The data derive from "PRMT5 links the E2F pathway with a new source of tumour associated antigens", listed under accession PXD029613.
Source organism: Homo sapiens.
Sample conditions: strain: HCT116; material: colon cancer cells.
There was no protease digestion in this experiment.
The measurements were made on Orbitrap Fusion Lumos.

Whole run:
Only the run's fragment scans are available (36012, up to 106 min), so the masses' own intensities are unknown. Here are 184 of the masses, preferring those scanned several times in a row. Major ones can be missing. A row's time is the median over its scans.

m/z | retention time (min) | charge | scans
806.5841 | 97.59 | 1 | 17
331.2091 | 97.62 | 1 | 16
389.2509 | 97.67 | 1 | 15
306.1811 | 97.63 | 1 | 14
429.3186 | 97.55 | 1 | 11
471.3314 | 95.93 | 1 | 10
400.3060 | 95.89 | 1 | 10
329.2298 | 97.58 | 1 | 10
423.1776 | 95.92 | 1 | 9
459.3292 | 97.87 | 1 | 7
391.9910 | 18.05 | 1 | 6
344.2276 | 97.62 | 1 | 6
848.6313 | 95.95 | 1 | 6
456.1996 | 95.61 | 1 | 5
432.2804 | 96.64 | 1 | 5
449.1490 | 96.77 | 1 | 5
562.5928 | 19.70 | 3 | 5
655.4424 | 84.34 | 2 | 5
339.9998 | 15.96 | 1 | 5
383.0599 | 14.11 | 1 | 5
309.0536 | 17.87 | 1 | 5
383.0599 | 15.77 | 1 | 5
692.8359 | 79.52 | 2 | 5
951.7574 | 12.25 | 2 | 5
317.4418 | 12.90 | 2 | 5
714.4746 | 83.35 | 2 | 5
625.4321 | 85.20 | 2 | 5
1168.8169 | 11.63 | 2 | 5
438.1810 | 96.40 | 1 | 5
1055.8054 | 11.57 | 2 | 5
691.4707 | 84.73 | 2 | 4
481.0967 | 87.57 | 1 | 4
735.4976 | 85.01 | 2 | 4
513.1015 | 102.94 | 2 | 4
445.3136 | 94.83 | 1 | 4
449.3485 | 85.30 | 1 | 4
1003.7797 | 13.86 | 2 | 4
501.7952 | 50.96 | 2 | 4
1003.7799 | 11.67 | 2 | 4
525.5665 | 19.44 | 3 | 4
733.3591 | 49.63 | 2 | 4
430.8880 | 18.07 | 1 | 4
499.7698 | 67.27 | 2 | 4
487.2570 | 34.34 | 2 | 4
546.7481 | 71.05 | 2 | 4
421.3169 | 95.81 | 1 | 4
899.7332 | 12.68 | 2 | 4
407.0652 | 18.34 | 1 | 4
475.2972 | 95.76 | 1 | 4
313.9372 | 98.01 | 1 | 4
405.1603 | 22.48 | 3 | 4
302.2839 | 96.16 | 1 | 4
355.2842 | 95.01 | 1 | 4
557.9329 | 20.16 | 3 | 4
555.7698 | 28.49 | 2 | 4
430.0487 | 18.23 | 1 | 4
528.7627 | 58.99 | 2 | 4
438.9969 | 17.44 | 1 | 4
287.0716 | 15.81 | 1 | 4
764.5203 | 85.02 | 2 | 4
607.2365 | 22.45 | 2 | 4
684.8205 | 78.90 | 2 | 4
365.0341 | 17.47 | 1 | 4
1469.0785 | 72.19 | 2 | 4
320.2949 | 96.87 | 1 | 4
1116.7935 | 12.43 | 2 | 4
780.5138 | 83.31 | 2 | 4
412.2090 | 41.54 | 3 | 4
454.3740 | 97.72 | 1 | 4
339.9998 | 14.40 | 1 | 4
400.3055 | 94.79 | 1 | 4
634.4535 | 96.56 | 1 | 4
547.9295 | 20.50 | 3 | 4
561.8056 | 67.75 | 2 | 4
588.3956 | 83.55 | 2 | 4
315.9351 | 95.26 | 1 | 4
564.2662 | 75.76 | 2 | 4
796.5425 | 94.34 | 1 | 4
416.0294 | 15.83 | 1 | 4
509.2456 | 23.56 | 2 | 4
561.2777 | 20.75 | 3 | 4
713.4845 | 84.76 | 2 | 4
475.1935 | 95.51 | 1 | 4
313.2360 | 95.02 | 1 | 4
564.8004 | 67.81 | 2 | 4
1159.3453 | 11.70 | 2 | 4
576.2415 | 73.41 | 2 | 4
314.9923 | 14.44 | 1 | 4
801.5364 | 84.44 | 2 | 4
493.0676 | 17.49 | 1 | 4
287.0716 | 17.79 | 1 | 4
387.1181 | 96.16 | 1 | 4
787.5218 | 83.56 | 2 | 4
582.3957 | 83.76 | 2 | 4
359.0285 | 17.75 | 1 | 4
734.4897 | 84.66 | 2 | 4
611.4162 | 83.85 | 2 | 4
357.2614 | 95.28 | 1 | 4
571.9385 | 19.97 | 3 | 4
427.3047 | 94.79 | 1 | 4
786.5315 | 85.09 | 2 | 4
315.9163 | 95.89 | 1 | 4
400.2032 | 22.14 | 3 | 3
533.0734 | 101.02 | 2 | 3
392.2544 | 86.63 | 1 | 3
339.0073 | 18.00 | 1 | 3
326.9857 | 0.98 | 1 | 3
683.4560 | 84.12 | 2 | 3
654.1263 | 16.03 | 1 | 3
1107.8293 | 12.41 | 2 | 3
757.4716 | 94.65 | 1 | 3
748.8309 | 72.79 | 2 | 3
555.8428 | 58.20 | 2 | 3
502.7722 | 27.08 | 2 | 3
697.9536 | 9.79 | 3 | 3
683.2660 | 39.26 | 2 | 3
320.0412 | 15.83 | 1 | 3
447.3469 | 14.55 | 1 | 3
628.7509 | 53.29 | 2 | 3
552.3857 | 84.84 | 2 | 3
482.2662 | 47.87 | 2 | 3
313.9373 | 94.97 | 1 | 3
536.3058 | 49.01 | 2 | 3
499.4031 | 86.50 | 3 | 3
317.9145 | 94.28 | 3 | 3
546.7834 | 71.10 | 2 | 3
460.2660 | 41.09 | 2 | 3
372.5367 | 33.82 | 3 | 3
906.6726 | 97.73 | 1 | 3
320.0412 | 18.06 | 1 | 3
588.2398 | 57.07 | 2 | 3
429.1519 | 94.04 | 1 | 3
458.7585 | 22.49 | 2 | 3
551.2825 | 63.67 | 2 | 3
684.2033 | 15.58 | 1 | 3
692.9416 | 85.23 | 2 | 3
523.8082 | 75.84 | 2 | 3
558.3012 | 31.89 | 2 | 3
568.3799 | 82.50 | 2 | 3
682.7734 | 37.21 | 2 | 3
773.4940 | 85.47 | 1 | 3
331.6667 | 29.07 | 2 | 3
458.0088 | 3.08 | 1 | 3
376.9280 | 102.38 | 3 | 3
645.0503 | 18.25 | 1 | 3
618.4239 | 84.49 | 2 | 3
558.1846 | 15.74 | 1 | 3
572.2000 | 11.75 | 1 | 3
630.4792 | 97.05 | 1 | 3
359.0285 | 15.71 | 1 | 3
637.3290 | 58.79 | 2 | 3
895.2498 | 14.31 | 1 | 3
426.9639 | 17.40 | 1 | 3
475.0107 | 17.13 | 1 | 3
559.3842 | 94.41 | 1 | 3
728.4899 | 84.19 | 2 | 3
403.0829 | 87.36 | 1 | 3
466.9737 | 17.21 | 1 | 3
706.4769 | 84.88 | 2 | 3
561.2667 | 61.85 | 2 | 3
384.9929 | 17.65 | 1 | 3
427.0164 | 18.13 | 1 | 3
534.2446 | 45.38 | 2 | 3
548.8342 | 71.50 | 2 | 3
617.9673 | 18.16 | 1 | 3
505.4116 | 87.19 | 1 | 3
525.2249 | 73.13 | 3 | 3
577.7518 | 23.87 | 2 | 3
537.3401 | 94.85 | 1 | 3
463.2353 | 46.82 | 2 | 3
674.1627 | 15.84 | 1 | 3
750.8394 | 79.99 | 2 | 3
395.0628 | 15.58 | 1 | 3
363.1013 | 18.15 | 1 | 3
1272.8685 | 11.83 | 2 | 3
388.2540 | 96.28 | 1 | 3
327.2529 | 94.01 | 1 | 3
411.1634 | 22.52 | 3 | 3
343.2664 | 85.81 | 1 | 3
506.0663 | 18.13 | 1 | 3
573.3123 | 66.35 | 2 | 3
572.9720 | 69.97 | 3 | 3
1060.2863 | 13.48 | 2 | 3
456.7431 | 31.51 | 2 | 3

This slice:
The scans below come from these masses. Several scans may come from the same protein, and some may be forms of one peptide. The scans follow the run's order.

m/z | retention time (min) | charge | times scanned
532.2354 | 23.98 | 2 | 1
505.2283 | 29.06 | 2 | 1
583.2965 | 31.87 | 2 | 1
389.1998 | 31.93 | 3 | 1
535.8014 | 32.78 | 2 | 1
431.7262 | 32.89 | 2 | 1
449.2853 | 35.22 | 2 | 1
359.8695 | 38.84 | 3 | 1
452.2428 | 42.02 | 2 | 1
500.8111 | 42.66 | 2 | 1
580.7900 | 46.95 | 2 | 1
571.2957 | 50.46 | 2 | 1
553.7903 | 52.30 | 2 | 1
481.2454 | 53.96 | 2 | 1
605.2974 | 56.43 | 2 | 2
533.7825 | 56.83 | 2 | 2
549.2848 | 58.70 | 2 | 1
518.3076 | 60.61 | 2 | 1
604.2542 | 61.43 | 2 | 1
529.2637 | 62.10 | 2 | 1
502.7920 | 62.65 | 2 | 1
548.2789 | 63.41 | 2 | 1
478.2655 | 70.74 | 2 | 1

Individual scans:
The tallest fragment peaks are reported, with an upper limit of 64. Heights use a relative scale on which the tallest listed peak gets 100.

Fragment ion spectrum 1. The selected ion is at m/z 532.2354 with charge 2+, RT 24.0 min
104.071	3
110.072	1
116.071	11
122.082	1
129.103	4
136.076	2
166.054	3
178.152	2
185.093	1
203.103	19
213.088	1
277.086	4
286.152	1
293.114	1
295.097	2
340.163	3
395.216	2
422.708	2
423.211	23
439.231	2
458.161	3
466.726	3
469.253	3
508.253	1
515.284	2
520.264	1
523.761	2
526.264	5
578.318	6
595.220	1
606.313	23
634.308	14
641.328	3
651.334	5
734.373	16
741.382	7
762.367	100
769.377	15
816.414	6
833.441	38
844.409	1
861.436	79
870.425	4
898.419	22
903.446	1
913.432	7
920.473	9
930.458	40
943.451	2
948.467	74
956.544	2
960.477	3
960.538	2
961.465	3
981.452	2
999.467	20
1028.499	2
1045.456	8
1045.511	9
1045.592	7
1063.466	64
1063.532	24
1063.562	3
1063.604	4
Fragment assignments: 166.05 = y1; 295.10 = y2; 458.16 = y3; 595.22 = y4; 469.25 = b5; 606.31 = b6; 769.38 = b7; 898.42 = b8; 277.09 = y2-H2O; 578.32 = a6; 741.38 = a7; 870.43 = a8; 1063.47 = prec; 110.07 = imm. H; 136.08 = imm. Y
Best candidate: SRGPAHYEM[Oxidation]
Reliability: fairly high, 90%
Protein: Complement C1q-like protein 4 (C1QL4, Q86Z23)

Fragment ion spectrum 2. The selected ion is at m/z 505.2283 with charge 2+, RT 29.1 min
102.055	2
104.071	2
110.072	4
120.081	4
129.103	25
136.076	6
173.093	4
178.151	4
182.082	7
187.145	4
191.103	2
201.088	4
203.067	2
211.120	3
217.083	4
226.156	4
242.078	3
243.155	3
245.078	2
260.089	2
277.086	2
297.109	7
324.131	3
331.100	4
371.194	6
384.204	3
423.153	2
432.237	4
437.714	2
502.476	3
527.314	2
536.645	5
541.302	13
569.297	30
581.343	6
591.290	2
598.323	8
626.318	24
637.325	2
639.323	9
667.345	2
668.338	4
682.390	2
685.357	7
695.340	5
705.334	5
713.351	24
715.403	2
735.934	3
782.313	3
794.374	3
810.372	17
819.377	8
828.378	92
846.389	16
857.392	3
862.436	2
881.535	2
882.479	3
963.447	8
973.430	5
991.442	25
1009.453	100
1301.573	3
Fragment assignments: 182.08 = y1; 297.11 = y2; 782.31 = y7; 432.24 = b4; 569.30 = b5; 626.32 = b6; 713.35 = b7; 828.38 = b8; 423.15 = y4-H2O; 211.12 = b2-NH3; 695.34 = b7-H2O; 810.37 = b8-H2O; 541.30 = a5; 598.32 = a6; 685.36 = a7; 1009.45 = prec; 203.07 = internal SD; 242.08 = internal GSD-H2O; 260.09 = internal GSD; 110.07 = imm. H; 120.08 = imm. F; 136.08 = imm. Y
Best candidate: ARFGHGSDY
Reliability: high, 99%
Protein: SAFB-like transcription modulator (SLTM, Q9NWH9)

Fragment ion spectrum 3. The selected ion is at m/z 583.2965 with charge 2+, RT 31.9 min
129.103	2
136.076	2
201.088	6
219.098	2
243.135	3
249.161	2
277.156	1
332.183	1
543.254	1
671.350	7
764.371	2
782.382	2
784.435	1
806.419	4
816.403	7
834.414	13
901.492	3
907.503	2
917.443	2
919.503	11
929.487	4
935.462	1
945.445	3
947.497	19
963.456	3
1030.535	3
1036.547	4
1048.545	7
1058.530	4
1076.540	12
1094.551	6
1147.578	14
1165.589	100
Fragment assignments: 219.10 = y2; 332.18 = y3; 907.50 = y7; 1036.55 = y8; 543.25 = b4; 671.35 = b5; 834.41 = b6; 947.50 = b7; 1076.54 = b8; 201.09 = y2-H2O; 816.40 = b6-H2O; 929.49 = b7-H2O; 1058.53 = b8-H2O; 806.42 = a6; 919.50 = a7; 1048.55 = a8; 1165.59 = prec; 136.08 = imm. Y
Best candidate: EERQKYLEA
Reliability: high, 99%
Protein: Obg-like ATPase 1 (OLA1, Q9NTK5)

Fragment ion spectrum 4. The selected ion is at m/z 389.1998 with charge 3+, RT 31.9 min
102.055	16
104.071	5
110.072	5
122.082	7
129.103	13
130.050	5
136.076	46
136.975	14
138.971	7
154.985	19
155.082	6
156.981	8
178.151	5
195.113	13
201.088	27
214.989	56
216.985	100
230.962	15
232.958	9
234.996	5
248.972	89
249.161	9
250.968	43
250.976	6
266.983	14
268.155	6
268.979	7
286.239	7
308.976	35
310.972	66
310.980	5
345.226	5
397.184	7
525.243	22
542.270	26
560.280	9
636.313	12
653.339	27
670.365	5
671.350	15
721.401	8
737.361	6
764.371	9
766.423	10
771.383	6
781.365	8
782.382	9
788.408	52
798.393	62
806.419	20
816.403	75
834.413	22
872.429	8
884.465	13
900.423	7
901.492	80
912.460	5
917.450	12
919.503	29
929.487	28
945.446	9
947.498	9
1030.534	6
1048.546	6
Same neutral mass as scan 3, at another charge and at about the same time. Shared peaks include scan 3's b5, b6 and b7.
Fragment assignments: 671.35 = b5; 834.41 = b6; 947.50 = b7; 201.09 = y2-H2O; 397.18 = b3-H2O; 525.24 = b4-H2O; 653.34 = b5-H2O; 816.40 = b6-H2O; 929.49 = b7-H2O; 102.06 = a1; 806.42 = a6; 919.50 = a7; 136.08 = imm. Y
Best candidate: EERQKYLEA
Reliability: fairly high, 90%
Protein: Obg-like ATPase 1 (OLA1, Q9NTK5)

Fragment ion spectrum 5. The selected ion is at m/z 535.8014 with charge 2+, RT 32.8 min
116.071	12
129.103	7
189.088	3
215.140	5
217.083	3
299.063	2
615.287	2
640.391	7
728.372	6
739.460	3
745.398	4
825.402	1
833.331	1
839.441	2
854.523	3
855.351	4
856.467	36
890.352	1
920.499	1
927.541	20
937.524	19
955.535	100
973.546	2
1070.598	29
Fragment assignments: 116.07 = y1; 215.14 = y2; 854.52 = y7; 217.08 = b2; 615.29 = b5; 728.37 = b6; 856.47 = b7; 955.54 = b8; 839.44 = b7-NH3; 937.52 = b8-H2O; 189.09 = a2; 927.54 = a8; 1070.60 = prec
Best candidate: SENQRLKVP
Reliability: high, 99%
Protein: Cyclic AMP-dependent transcription factor ATF-6 alpha (ATF6, P18850)

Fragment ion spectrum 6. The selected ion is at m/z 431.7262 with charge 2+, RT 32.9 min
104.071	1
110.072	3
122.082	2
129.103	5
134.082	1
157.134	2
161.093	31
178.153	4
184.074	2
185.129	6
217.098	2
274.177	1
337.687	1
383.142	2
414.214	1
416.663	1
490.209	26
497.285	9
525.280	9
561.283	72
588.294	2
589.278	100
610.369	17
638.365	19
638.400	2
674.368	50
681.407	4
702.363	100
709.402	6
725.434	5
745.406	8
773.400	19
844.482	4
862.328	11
Fragment assignments: 161.09 = y2; 274.18 = y3; 490.21 = b4; 589.28 = b5; 702.36 = b6; 773.40 = b7; 525.28 = b5-CH4SO; 638.37 = b6-CH4SO; 709.40 = b7-CH4SO; 561.28 = a5; 674.37 = a6; 745.41 = a7; 157.13 = internal IA-CO; 185.13 = internal IA
Best candidate: REM[Oxidation]GVIAA
Reliability: high, 99%
Protein: Cold shock domain-containing protein E1 (CSDE1, O75534)

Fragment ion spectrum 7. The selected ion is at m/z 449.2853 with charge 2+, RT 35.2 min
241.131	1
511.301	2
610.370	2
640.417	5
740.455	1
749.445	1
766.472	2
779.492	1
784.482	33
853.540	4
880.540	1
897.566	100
Fragment assignments: 640.42 = y6; 511.30 = b5; 610.37 = b6; 766.47 = b7; 779.49 = y7-NH3; 241.13 = b2-NH3; 749.45 = b7-NH3; 897.57 = prec
Best candidate: TRGPVVRL
Reliability: fairly high, 90%
Protein: 3-hydroxy-3-methylglutaryl-coenzyme A reductase (HMGCR, P04035)

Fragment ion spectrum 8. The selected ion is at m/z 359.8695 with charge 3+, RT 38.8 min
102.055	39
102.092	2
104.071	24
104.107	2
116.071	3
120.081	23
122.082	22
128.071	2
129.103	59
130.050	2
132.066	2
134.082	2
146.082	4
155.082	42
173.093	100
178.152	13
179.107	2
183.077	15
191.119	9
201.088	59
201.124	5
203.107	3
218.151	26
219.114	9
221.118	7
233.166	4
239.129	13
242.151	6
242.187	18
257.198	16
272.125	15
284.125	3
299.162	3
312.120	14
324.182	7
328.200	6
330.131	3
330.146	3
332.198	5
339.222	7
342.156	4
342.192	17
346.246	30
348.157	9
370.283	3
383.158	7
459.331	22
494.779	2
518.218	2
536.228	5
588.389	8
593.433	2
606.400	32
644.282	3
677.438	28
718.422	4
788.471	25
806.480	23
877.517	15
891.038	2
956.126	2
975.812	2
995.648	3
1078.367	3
Fragment assignments: 218.15 = y2; 346.25 = y3; 459.33 = y4; 606.40 = y5; 677.44 = y6; 339.22 = y6^2; 806.48 = y7; 877.52 = y8; 201.09 = b2; 272.13 = b3; 494.78 = b9^2; 201.12 = y2-NH3; 788.47 = y7-H2O; 183.08 = b2-H2O; 383.16 = b4-H2O; 173.09 = a2; 191.12 = internal AF-CO; 219.11 = internal AF; 242.19 = internal LK; 257.20 = internal KK; 312.12 = internal EAE-H2O; 330.13 = internal EAE; 330.15 = internal EAF-H2O; 332.20 = internal AFL; 348.16 = internal EAF; 370.28 = internal LKK; 102.06 = imm. E; 120.08 = imm. F
Best candidate: AEAEAFLKKA
Reliability: high, 99%
Protein: MAP7 domain-containing protein 1 (MAP7D1, Q3KQU3)

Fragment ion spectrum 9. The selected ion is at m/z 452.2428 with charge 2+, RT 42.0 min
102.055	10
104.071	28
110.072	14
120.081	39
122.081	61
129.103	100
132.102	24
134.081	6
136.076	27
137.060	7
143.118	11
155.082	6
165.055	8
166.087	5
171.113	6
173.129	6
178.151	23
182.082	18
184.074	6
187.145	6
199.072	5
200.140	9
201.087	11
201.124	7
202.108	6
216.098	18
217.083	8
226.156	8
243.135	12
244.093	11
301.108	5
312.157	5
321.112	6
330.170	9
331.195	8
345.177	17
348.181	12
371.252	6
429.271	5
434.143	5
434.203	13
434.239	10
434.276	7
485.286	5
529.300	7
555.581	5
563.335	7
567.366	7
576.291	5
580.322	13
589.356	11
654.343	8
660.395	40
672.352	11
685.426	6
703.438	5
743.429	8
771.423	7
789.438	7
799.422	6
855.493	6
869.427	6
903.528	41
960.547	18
Fragment assignments: 132.10 = y1; 348.18 = y3; 589.36 = y5; 660.40 = y6; 789.44 = y7; 244.09 = b2; 243.14 = y2-H2O; 330.17 = y3-H2O; 771.42 = y7-H2O; 216.10 = a2; 102.06 = imm. E
Best candidate: NEAKLSEL
Reliability: fairly high, 95%
Protein: Bridging integrator 3 (BIN3, Q9NQY0)

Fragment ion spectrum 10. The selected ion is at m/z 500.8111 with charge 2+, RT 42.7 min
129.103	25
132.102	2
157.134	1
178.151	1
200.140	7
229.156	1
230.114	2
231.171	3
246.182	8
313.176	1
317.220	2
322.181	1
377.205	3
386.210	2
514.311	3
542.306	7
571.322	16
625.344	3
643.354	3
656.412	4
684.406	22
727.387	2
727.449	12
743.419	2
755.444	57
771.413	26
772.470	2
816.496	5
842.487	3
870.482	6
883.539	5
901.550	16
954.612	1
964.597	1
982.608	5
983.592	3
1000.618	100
Fragment assignments: 246.18 = y2; 317.22 = y3; 571.32 = b5; 684.41 = b6; 755.44 = b7; 883.54 = b8; 229.16 = y2-NH3; 656.41 = a6; 727.45 = a7; 1000.62 = prec
Best candidate: RTLAEIAKV
Reliability: high, 99%
Protein: Non-POU domain-containing octamer-binding protein (NONO, Q15233)

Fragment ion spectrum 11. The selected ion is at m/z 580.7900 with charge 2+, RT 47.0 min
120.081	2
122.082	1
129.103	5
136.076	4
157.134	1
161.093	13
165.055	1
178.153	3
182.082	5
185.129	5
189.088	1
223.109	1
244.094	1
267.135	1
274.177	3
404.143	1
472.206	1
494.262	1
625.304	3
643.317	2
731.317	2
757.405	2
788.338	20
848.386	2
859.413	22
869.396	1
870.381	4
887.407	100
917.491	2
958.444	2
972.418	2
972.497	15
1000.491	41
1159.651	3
Compared with scan 6, the neutral mass is about 298.13 Da heavier. Shared peaks include scan 6's y2 and y3. Moved by the same mass: scan 6's b4 to 788.34 (b7 here), b5 to 887.41 (b8 here), b6 to 1000.49 (b9 here).
Fragment assignments: 161.09 = y2; 274.18 = y3; 917.49 = y9; 244.09 = b2; 731.32 = b6; 788.34 = b7; 887.41 = b8; 1000.49 = b9; 869.40 = b8-H2O; 870.38 = b8-NH3; 859.41 = a8; 972.50 = a9; 157.13 = internal IA-CO; 185.13 = internal IA
Best candidate: NEAREMGVIAA
Reliability: high, 99%
Protein: Cold shock domain-containing protein E1 (CSDE1, O75534)

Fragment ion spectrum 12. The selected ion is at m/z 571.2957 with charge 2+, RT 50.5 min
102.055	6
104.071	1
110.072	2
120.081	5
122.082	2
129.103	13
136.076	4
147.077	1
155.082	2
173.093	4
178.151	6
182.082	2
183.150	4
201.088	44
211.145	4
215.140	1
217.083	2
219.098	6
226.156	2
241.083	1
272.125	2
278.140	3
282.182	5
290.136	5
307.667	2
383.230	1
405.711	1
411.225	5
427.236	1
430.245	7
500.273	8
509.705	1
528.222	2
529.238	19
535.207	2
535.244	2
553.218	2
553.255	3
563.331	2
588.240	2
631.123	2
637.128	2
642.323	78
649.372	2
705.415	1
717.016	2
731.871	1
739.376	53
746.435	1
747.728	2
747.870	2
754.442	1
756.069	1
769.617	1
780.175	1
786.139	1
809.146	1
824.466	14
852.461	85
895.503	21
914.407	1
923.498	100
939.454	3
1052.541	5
Fragment assignments: 219.10 = y2; 290.14 = y3; 500.27 = y5; 529.24 = b4; 642.32 = b5; 739.38 = b6; 852.46 = b7; 923.50 = b8; 1052.54 = b9; 201.09 = y2-H2O; 272.13 = y3-H2O; 824.47 = a7; 895.50 = a8; 183.15 = internal LP-CO; 211.15 = internal LP; 282.18 = internal PLA; 411.23 = internal PLAE; 102.06 = imm. E
Best candidate: REQDLPLAEA
Reliability: high, 99%
Protein: Synapse-associated protein 1 (SYAP1, Q96A49)

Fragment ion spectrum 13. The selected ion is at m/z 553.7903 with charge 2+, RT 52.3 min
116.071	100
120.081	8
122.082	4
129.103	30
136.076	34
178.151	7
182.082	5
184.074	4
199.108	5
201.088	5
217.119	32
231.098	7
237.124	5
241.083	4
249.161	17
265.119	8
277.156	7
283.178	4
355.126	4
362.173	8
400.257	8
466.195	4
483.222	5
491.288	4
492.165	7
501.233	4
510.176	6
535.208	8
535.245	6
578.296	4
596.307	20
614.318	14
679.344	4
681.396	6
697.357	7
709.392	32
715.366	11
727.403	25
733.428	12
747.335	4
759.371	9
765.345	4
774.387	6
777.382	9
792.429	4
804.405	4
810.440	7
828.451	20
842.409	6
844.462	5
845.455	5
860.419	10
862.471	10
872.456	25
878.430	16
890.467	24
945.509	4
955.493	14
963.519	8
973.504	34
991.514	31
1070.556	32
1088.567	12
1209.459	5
Fragment assignments: 116.07 = y1; 217.12 = y2; 501.23 = b4; 614.32 = b5; 727.40 = b6; 890.47 = b7; 991.51 = b8; 199.11 = y2-H2O; 362.17 = y3-H2O; 241.08 = b2-H2O; 355.13 = b3-H2O; 483.22 = b4-H2O; 596.31 = b5-H2O; 709.39 = b6-H2O; 872.46 = b7-H2O; 973.50 = b8-H2O; 231.10 = a2; 862.47 = a7; 963.52 = a8; 237.12 = internal YT-CO; 249.16 = internal IY-CO; 265.12 = internal YT; 277.16 = internal IY; 491.29 = internal LIYT; 136.08 = imm. Y
Best candidate: EENKLIYTP
Reliability: high, 99%
Protein: ADP-ribosylation factor-like protein 2-binding protein (ARL2BP, Q9Y2Y0)

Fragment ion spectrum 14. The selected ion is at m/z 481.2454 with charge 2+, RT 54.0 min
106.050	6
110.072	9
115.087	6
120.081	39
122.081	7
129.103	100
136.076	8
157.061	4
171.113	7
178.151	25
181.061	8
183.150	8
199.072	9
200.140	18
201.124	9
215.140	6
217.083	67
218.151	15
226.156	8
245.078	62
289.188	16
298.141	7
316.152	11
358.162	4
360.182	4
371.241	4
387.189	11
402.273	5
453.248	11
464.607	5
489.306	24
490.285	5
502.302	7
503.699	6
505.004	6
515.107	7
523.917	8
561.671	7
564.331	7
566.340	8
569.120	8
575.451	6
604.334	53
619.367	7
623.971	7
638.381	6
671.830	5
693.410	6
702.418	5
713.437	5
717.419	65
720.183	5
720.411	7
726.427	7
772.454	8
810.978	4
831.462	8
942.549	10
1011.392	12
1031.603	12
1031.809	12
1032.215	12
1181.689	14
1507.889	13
Fragment assignments: 218.15 = y2; 289.19 = y3; 402.27 = y4; 489.31 = y5; 604.33 = y6; 717.42 = y7; 245.08 = b2; 358.16 = b3; 200.14 = y2-H2O; 201.12 = y2-NH3; 217.08 = a2; 298.14 = internal LDS-H2O; 316.15 = internal LDS; 387.19 = internal DSIA
Best candidate: DELDSIAKA
Reliability: high, 99%
Protein: Transitional endoplasmic reticulum ATPase (VCP, P55072)

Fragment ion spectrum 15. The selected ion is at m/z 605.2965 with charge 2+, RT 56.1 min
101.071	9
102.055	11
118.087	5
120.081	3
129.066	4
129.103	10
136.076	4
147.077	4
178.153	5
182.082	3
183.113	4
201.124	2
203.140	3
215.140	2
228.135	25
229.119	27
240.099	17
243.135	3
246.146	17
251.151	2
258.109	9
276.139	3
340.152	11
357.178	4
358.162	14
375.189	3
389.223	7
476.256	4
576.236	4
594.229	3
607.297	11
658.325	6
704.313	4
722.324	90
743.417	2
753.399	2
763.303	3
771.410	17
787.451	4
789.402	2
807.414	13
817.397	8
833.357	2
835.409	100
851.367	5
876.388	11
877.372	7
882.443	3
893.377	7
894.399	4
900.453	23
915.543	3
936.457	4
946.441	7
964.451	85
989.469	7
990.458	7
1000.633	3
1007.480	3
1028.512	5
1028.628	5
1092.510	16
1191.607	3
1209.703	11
Fragment assignments: 118.09 = y1; 246.15 = y2; 375.19 = y3; 276.14 = b2; 389.22 = b3; 476.26 = b4; 607.30 = b5; 722.32 = b6; 835.41 = b7; 964.45 = b8; 1092.51 = b9; 228.14 = y2-H2O; 229.12 = y2-NH3; 357.18 = y3-H2O; 358.16 = y3-NH3; 658.33 = b6-CH4SO; 704.31 = b6-H2O; 771.41 = b7-CH4SO; 817.40 = b7-H2O; 900.45 = b8-CH4SO; 946.44 = b8-H2O; 1028.51 = b9-CH4SO; 807.41 = a7; 936.46 = a8; 183.11 = internal IS-H2O; 201.12 = internal IS; 215.14 = internal IE-CO; 240.10 = internal EQ-H2O; 243.14 = internal IE; 258.11 = internal EQ; 101.07 = imm. Q; 102.06 = imm. E
Best candidate: KM[Oxidation]ISMDIEQV
Reliability: high, 99%
Protein: 3-hydroxy-3-methylglutaryl-coenzyme A reductase (HMGCR, P04035)

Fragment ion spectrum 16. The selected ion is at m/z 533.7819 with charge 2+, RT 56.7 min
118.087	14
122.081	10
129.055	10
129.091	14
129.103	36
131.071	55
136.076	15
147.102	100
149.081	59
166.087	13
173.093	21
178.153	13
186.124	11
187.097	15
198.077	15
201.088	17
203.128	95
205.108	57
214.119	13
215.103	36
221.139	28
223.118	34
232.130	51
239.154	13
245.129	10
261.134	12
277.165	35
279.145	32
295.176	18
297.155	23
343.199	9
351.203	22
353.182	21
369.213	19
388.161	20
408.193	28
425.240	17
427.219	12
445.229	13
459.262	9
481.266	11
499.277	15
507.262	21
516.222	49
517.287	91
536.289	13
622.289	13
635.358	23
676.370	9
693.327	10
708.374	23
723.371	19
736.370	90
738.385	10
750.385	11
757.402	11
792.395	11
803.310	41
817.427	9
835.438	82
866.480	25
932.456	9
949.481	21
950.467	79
Fragment assignments: 118.09 = y1; 232.13 = y2; 738.39 = y6; 866.48 = y7; 201.09 = b2; 736.37 = b6; 835.44 = b7; 949.48 = b8; 214.12 = y2-H2O; 215.10 = y2-NH3; 205.11 = b4-NH3^2; 817.43 = b7-H2O; 932.46 = b8-NH3; 173.09 = a2; 708.37 = a6; 408.19 = internal PFY; 507.26 = internal PFYV; 536.29 = internal KPFY; 136.08 = imm. Y
Best candidate: AEKPFYVNV
Reliability: high, 99%
Protein: Breakpoint cluster region protein (BCR, P11274)

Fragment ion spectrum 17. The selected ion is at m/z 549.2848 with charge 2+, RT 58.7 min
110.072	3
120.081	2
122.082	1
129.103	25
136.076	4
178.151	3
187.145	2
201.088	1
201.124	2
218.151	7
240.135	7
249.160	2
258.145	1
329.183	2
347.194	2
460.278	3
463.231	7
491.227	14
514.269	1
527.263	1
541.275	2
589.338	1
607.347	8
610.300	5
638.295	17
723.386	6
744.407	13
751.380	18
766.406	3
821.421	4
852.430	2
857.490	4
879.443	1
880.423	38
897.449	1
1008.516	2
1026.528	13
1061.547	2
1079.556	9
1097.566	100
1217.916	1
Fragment assignments: 218.15 = y2; 347.19 = y3; 460.28 = y4; 607.35 = y5; 744.41 = y6; 857.49 = y7; 491.23 = b4; 638.30 = b5; 751.38 = b6; 880.42 = b7; 1008.52 = b8; 201.12 = y2-NH3; 329.18 = y3-H2O; 589.34 = y5-H2O; 463.23 = a4; 610.30 = a5; 723.39 = a6; 852.43 = a7; 1097.57 = prec; 527.26 = internal ELHF; 110.07 = imm. H; 120.08 = imm. F
Best candidate: [Gln->pyro-Glu]-QELHFIEKA
Reliability: high, 99%
Protein: Endoplasmic reticulum transmembrane helix translocase (ATP13A1, Q9HD20)

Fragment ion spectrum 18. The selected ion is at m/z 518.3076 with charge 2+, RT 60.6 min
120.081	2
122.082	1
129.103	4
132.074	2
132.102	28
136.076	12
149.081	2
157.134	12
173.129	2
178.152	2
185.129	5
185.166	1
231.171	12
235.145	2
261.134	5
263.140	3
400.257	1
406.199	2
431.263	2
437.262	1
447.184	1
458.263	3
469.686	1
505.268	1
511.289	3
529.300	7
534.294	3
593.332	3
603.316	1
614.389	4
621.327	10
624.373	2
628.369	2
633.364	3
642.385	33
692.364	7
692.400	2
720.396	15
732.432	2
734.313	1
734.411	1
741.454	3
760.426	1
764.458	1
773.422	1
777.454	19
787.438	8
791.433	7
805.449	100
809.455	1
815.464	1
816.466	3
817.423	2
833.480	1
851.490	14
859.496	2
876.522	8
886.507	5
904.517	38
Fragment assignments: 132.10 = y1; 231.17 = y2; 764.46 = y6; 851.49 = y7; 185.13 = b2; 400.26 = b4; 529.30 = b5; 642.39 = b6; 805.45 = b7; 904.52 = b8; 833.48 = y7-H2O; 511.29 = b5-H2O; 624.37 = b6-H2O; 787.44 = b7-H2O; 886.51 = b8-H2O; 157.13 = a2; 614.39 = a6; 777.45 = a7; 876.52 = a8; 235.15 = internal YV-CO; 263.14 = internal YV; 406.20 = internal EIY; 458.26 = internal LSKE; 505.27 = internal EIYV; 534.29 = internal KEIY; 136.08 = imm. Y
Best candidate: ALSKEIYVI
Reliability: high, 99%
Protein: ATP synthase peripheral stalk subunit b, mitochondrial (ATP5PB, P24539)

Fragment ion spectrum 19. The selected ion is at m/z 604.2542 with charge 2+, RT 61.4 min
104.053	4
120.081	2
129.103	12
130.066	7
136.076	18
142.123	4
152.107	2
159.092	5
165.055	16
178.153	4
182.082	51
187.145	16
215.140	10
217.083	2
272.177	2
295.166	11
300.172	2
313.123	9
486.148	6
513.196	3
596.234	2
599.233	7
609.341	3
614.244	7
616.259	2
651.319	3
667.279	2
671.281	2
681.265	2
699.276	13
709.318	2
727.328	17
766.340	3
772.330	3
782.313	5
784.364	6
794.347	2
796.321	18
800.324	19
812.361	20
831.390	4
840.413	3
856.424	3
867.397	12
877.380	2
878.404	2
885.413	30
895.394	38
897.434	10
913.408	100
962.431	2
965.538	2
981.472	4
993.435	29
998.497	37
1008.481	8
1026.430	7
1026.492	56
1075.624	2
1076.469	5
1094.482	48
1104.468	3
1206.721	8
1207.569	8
Fragment assignments: 182.08 = y1; 313.12 = y2; 667.28 = b5; 796.32 = b6; 895.39 = b7; 1026.43 = b8; 831.39 = b7-CH4SO; 877.38 = b7-H2O; 962.43 = b8-CH4SO; 217.08 = a2; 867.40 = a7; 104.05 = imm. M; 120.08 = imm. F; 136.08 = imm. Y
Best candidate: DEKFM[Oxidation]EVMY
Reliability: high, 99%
Protein: Endothelin-converting enzyme 1 (ECE1, P42892)

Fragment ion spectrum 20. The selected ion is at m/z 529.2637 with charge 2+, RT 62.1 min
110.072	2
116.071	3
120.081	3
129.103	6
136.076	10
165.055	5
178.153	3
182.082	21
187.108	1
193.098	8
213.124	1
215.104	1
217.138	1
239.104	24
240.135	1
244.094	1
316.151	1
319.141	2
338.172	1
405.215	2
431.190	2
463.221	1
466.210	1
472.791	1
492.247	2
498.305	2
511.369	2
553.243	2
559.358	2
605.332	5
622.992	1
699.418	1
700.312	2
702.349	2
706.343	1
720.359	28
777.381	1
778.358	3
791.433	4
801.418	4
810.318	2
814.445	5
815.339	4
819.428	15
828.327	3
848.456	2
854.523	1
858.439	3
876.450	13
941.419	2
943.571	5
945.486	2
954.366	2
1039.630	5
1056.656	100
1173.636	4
Fragment assignments: 182.08 = y1; 239.10 = y2; 338.17 = y3; 405.22 = b3; 492.25 = b4; 605.33 = b5; 720.36 = b6; 819.43 = b7; 876.45 = b8; 240.14 = b2-H2O; 702.35 = b6-H2O; 801.42 = b7-H2O; 858.44 = b8-H2O; 791.43 = a7; 848.46 = a8; 187.11 = internal DV-CO; 215.10 = internal DV; 316.15 = internal SID; 463.22 = internal FSID; 120.08 = imm. F; 136.08 = imm. Y
Best candidate: KEFSIDVGY
Reliability: high, 99%
Protein: Actin-related protein 3 (ACTR3, P61158)

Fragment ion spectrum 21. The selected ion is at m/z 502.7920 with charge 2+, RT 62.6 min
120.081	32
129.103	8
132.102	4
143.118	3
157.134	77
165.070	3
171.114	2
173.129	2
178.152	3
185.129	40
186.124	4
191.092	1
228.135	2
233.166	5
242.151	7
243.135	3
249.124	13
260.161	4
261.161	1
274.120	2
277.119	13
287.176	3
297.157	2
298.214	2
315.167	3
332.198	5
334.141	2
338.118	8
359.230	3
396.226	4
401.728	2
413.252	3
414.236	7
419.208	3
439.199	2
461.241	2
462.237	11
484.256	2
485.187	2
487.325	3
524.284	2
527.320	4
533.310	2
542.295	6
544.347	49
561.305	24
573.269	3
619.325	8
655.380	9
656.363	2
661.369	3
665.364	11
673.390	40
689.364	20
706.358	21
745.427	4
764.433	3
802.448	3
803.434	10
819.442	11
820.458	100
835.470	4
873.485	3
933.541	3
Fragment assignments: 132.10 = y1; 260.16 = y2; 359.23 = y3; 487.33 = y4; 544.35 = y5; 673.39 = y6; 820.46 = y7; 933.54 = y8; 185.13 = b2; 332.20 = b3; 461.24 = b4; 745.43 = b7; 873.49 = b8; 242.15 = y2-H2O; 243.14 = y2-NH3; 527.32 = y5-NH3; 655.38 = y6-H2O; 656.36 = y6-NH3; 802.45 = y7-H2O; 803.43 = y7-NH3; 401.73 = y7-H2O^2; 315.17 = b6-NH3^2; 157.13 = a2; 186.12 = internal GK; 228.14 = internal VQ; 233.17 = internal LF-CO; 249.12 = internal FE-CO; 261.16 = internal LF; 277.12 = internal FE; 334.14 = internal FEG; 413.25 = internal GKVQ; 414.24 = internal EGKV; 462.24 = internal FEGK; 120.08 = imm. F
Best candidate: ALFEGKVQL
Reliability: high, 99%
Protein: WD repeat-containing protein 19 (WDR19, Q8NEZ3)

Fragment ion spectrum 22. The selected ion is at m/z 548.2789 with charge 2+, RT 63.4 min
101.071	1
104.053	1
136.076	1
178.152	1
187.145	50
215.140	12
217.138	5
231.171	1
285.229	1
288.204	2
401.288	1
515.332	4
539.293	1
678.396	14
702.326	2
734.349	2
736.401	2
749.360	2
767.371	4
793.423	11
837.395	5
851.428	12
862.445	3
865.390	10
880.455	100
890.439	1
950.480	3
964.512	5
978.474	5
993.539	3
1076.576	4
Fragment assignments: 231.17 = y2; 736.40 = y6; 851.43 = y7; 964.51 = y8; 702.33 = b6; 865.39 = b7; 978.47 = b8; 217.14 = a2; 837.40 = a7; 950.48 = a8; 104.05 = imm. M; 136.08 = imm. Y
Best candidate: MLDDRAYLV
Reliability: high, 99%
Protein: Nucleoporin NUP188 (NUP188, Q5SRE5)

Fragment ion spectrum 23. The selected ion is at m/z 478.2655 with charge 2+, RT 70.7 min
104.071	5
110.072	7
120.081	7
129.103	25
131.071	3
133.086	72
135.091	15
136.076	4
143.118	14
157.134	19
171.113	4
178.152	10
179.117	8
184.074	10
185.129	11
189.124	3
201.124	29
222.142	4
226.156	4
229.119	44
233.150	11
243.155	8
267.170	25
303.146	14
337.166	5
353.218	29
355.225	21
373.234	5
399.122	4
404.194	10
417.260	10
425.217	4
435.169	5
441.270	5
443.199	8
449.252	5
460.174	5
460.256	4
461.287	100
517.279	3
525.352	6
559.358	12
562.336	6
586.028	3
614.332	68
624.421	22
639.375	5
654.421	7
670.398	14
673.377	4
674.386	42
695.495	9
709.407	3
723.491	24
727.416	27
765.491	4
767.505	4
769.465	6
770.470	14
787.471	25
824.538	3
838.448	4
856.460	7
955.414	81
Fragment assignments: 303.15 = y2; 404.19 = y3; 517.28 = y4; 614.33 = y5; 727.42 = y6; 856.46 = y7; 229.12 = b2; 709.41 = y6-H2O; 838.45 = y7-H2O; 201.12 = a2; 449.25 = internal PLTH; 110.07 = imm. H; 120.08 = imm. F
Best candidate: VELPLTHF
Reliability: high, 99%
Protein: 26S proteasome regulatory subunit 6B (PSMC4, P43686)

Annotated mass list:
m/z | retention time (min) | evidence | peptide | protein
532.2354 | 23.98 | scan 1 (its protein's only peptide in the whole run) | SRGPAHYEM[Oxidation] | C1QL4 (rests on one peptide)
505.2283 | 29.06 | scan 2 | ARFGHGSDY | SLTM
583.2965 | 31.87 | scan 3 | EERQKYLEA | OLA1
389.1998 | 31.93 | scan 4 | EERQKYLEA | OLA1
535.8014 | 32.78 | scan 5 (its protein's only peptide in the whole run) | SENQRLKVP | ATF6 (rests on one peptide)
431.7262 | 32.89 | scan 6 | REM[Oxidation]GVIAA | CSDE1
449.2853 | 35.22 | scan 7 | TRGPVVRL | HMGCR
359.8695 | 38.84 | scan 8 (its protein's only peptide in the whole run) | AEAEAFLKKA | MAP7D1 (rests on one peptide)
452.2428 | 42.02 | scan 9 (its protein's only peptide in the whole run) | NEAKLSEL | BIN3 (rests on one peptide)
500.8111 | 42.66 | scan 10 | RTLAEIAKV | NONO
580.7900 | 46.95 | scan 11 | NEAREMGVIAA | CSDE1
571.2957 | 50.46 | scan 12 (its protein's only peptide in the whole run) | REQDLPLAEA | SYAP1 (rests on one peptide)
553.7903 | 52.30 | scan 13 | EENKLIYTP | ARL2BP
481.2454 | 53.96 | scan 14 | DELDSIAKA | VCP
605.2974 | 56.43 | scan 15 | KM[Oxidation]ISMDIEQV | HMGCR
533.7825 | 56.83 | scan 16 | AEKPFYVNV | BCR
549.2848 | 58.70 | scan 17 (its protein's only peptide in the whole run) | [Gln->pyro-Glu]-QELHFIEKA | ATP13A1 (rests on one peptide)
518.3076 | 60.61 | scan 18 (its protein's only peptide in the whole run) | ALSKEIYVI | ATP5PB (rests on one peptide)
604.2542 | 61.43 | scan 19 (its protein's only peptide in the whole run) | DEKFM[Oxidation]EVMY | ECE1 (rests on one peptide)
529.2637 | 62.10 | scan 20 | KEFSIDVGY | ACTR3
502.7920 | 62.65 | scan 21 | ALFEGKVQL | WDR19
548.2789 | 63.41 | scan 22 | MLDDRAYLV | NUP188
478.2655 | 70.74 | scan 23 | VELPLTHF | PSMC4

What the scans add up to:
- Scans 6 and 11: 2 peptides of Cold shock domain-containing protein E1 (CSDE1, O75534). These scans cover residues 345-355 of its 798 residues.
- Scans 7 and 15: 2 peptides of 3-hydroxy-3-methylglutaryl-coenzyme A reductase (HMGCR, P04035). These scans cover residues 314-323 and 589-596 of its 888 residues.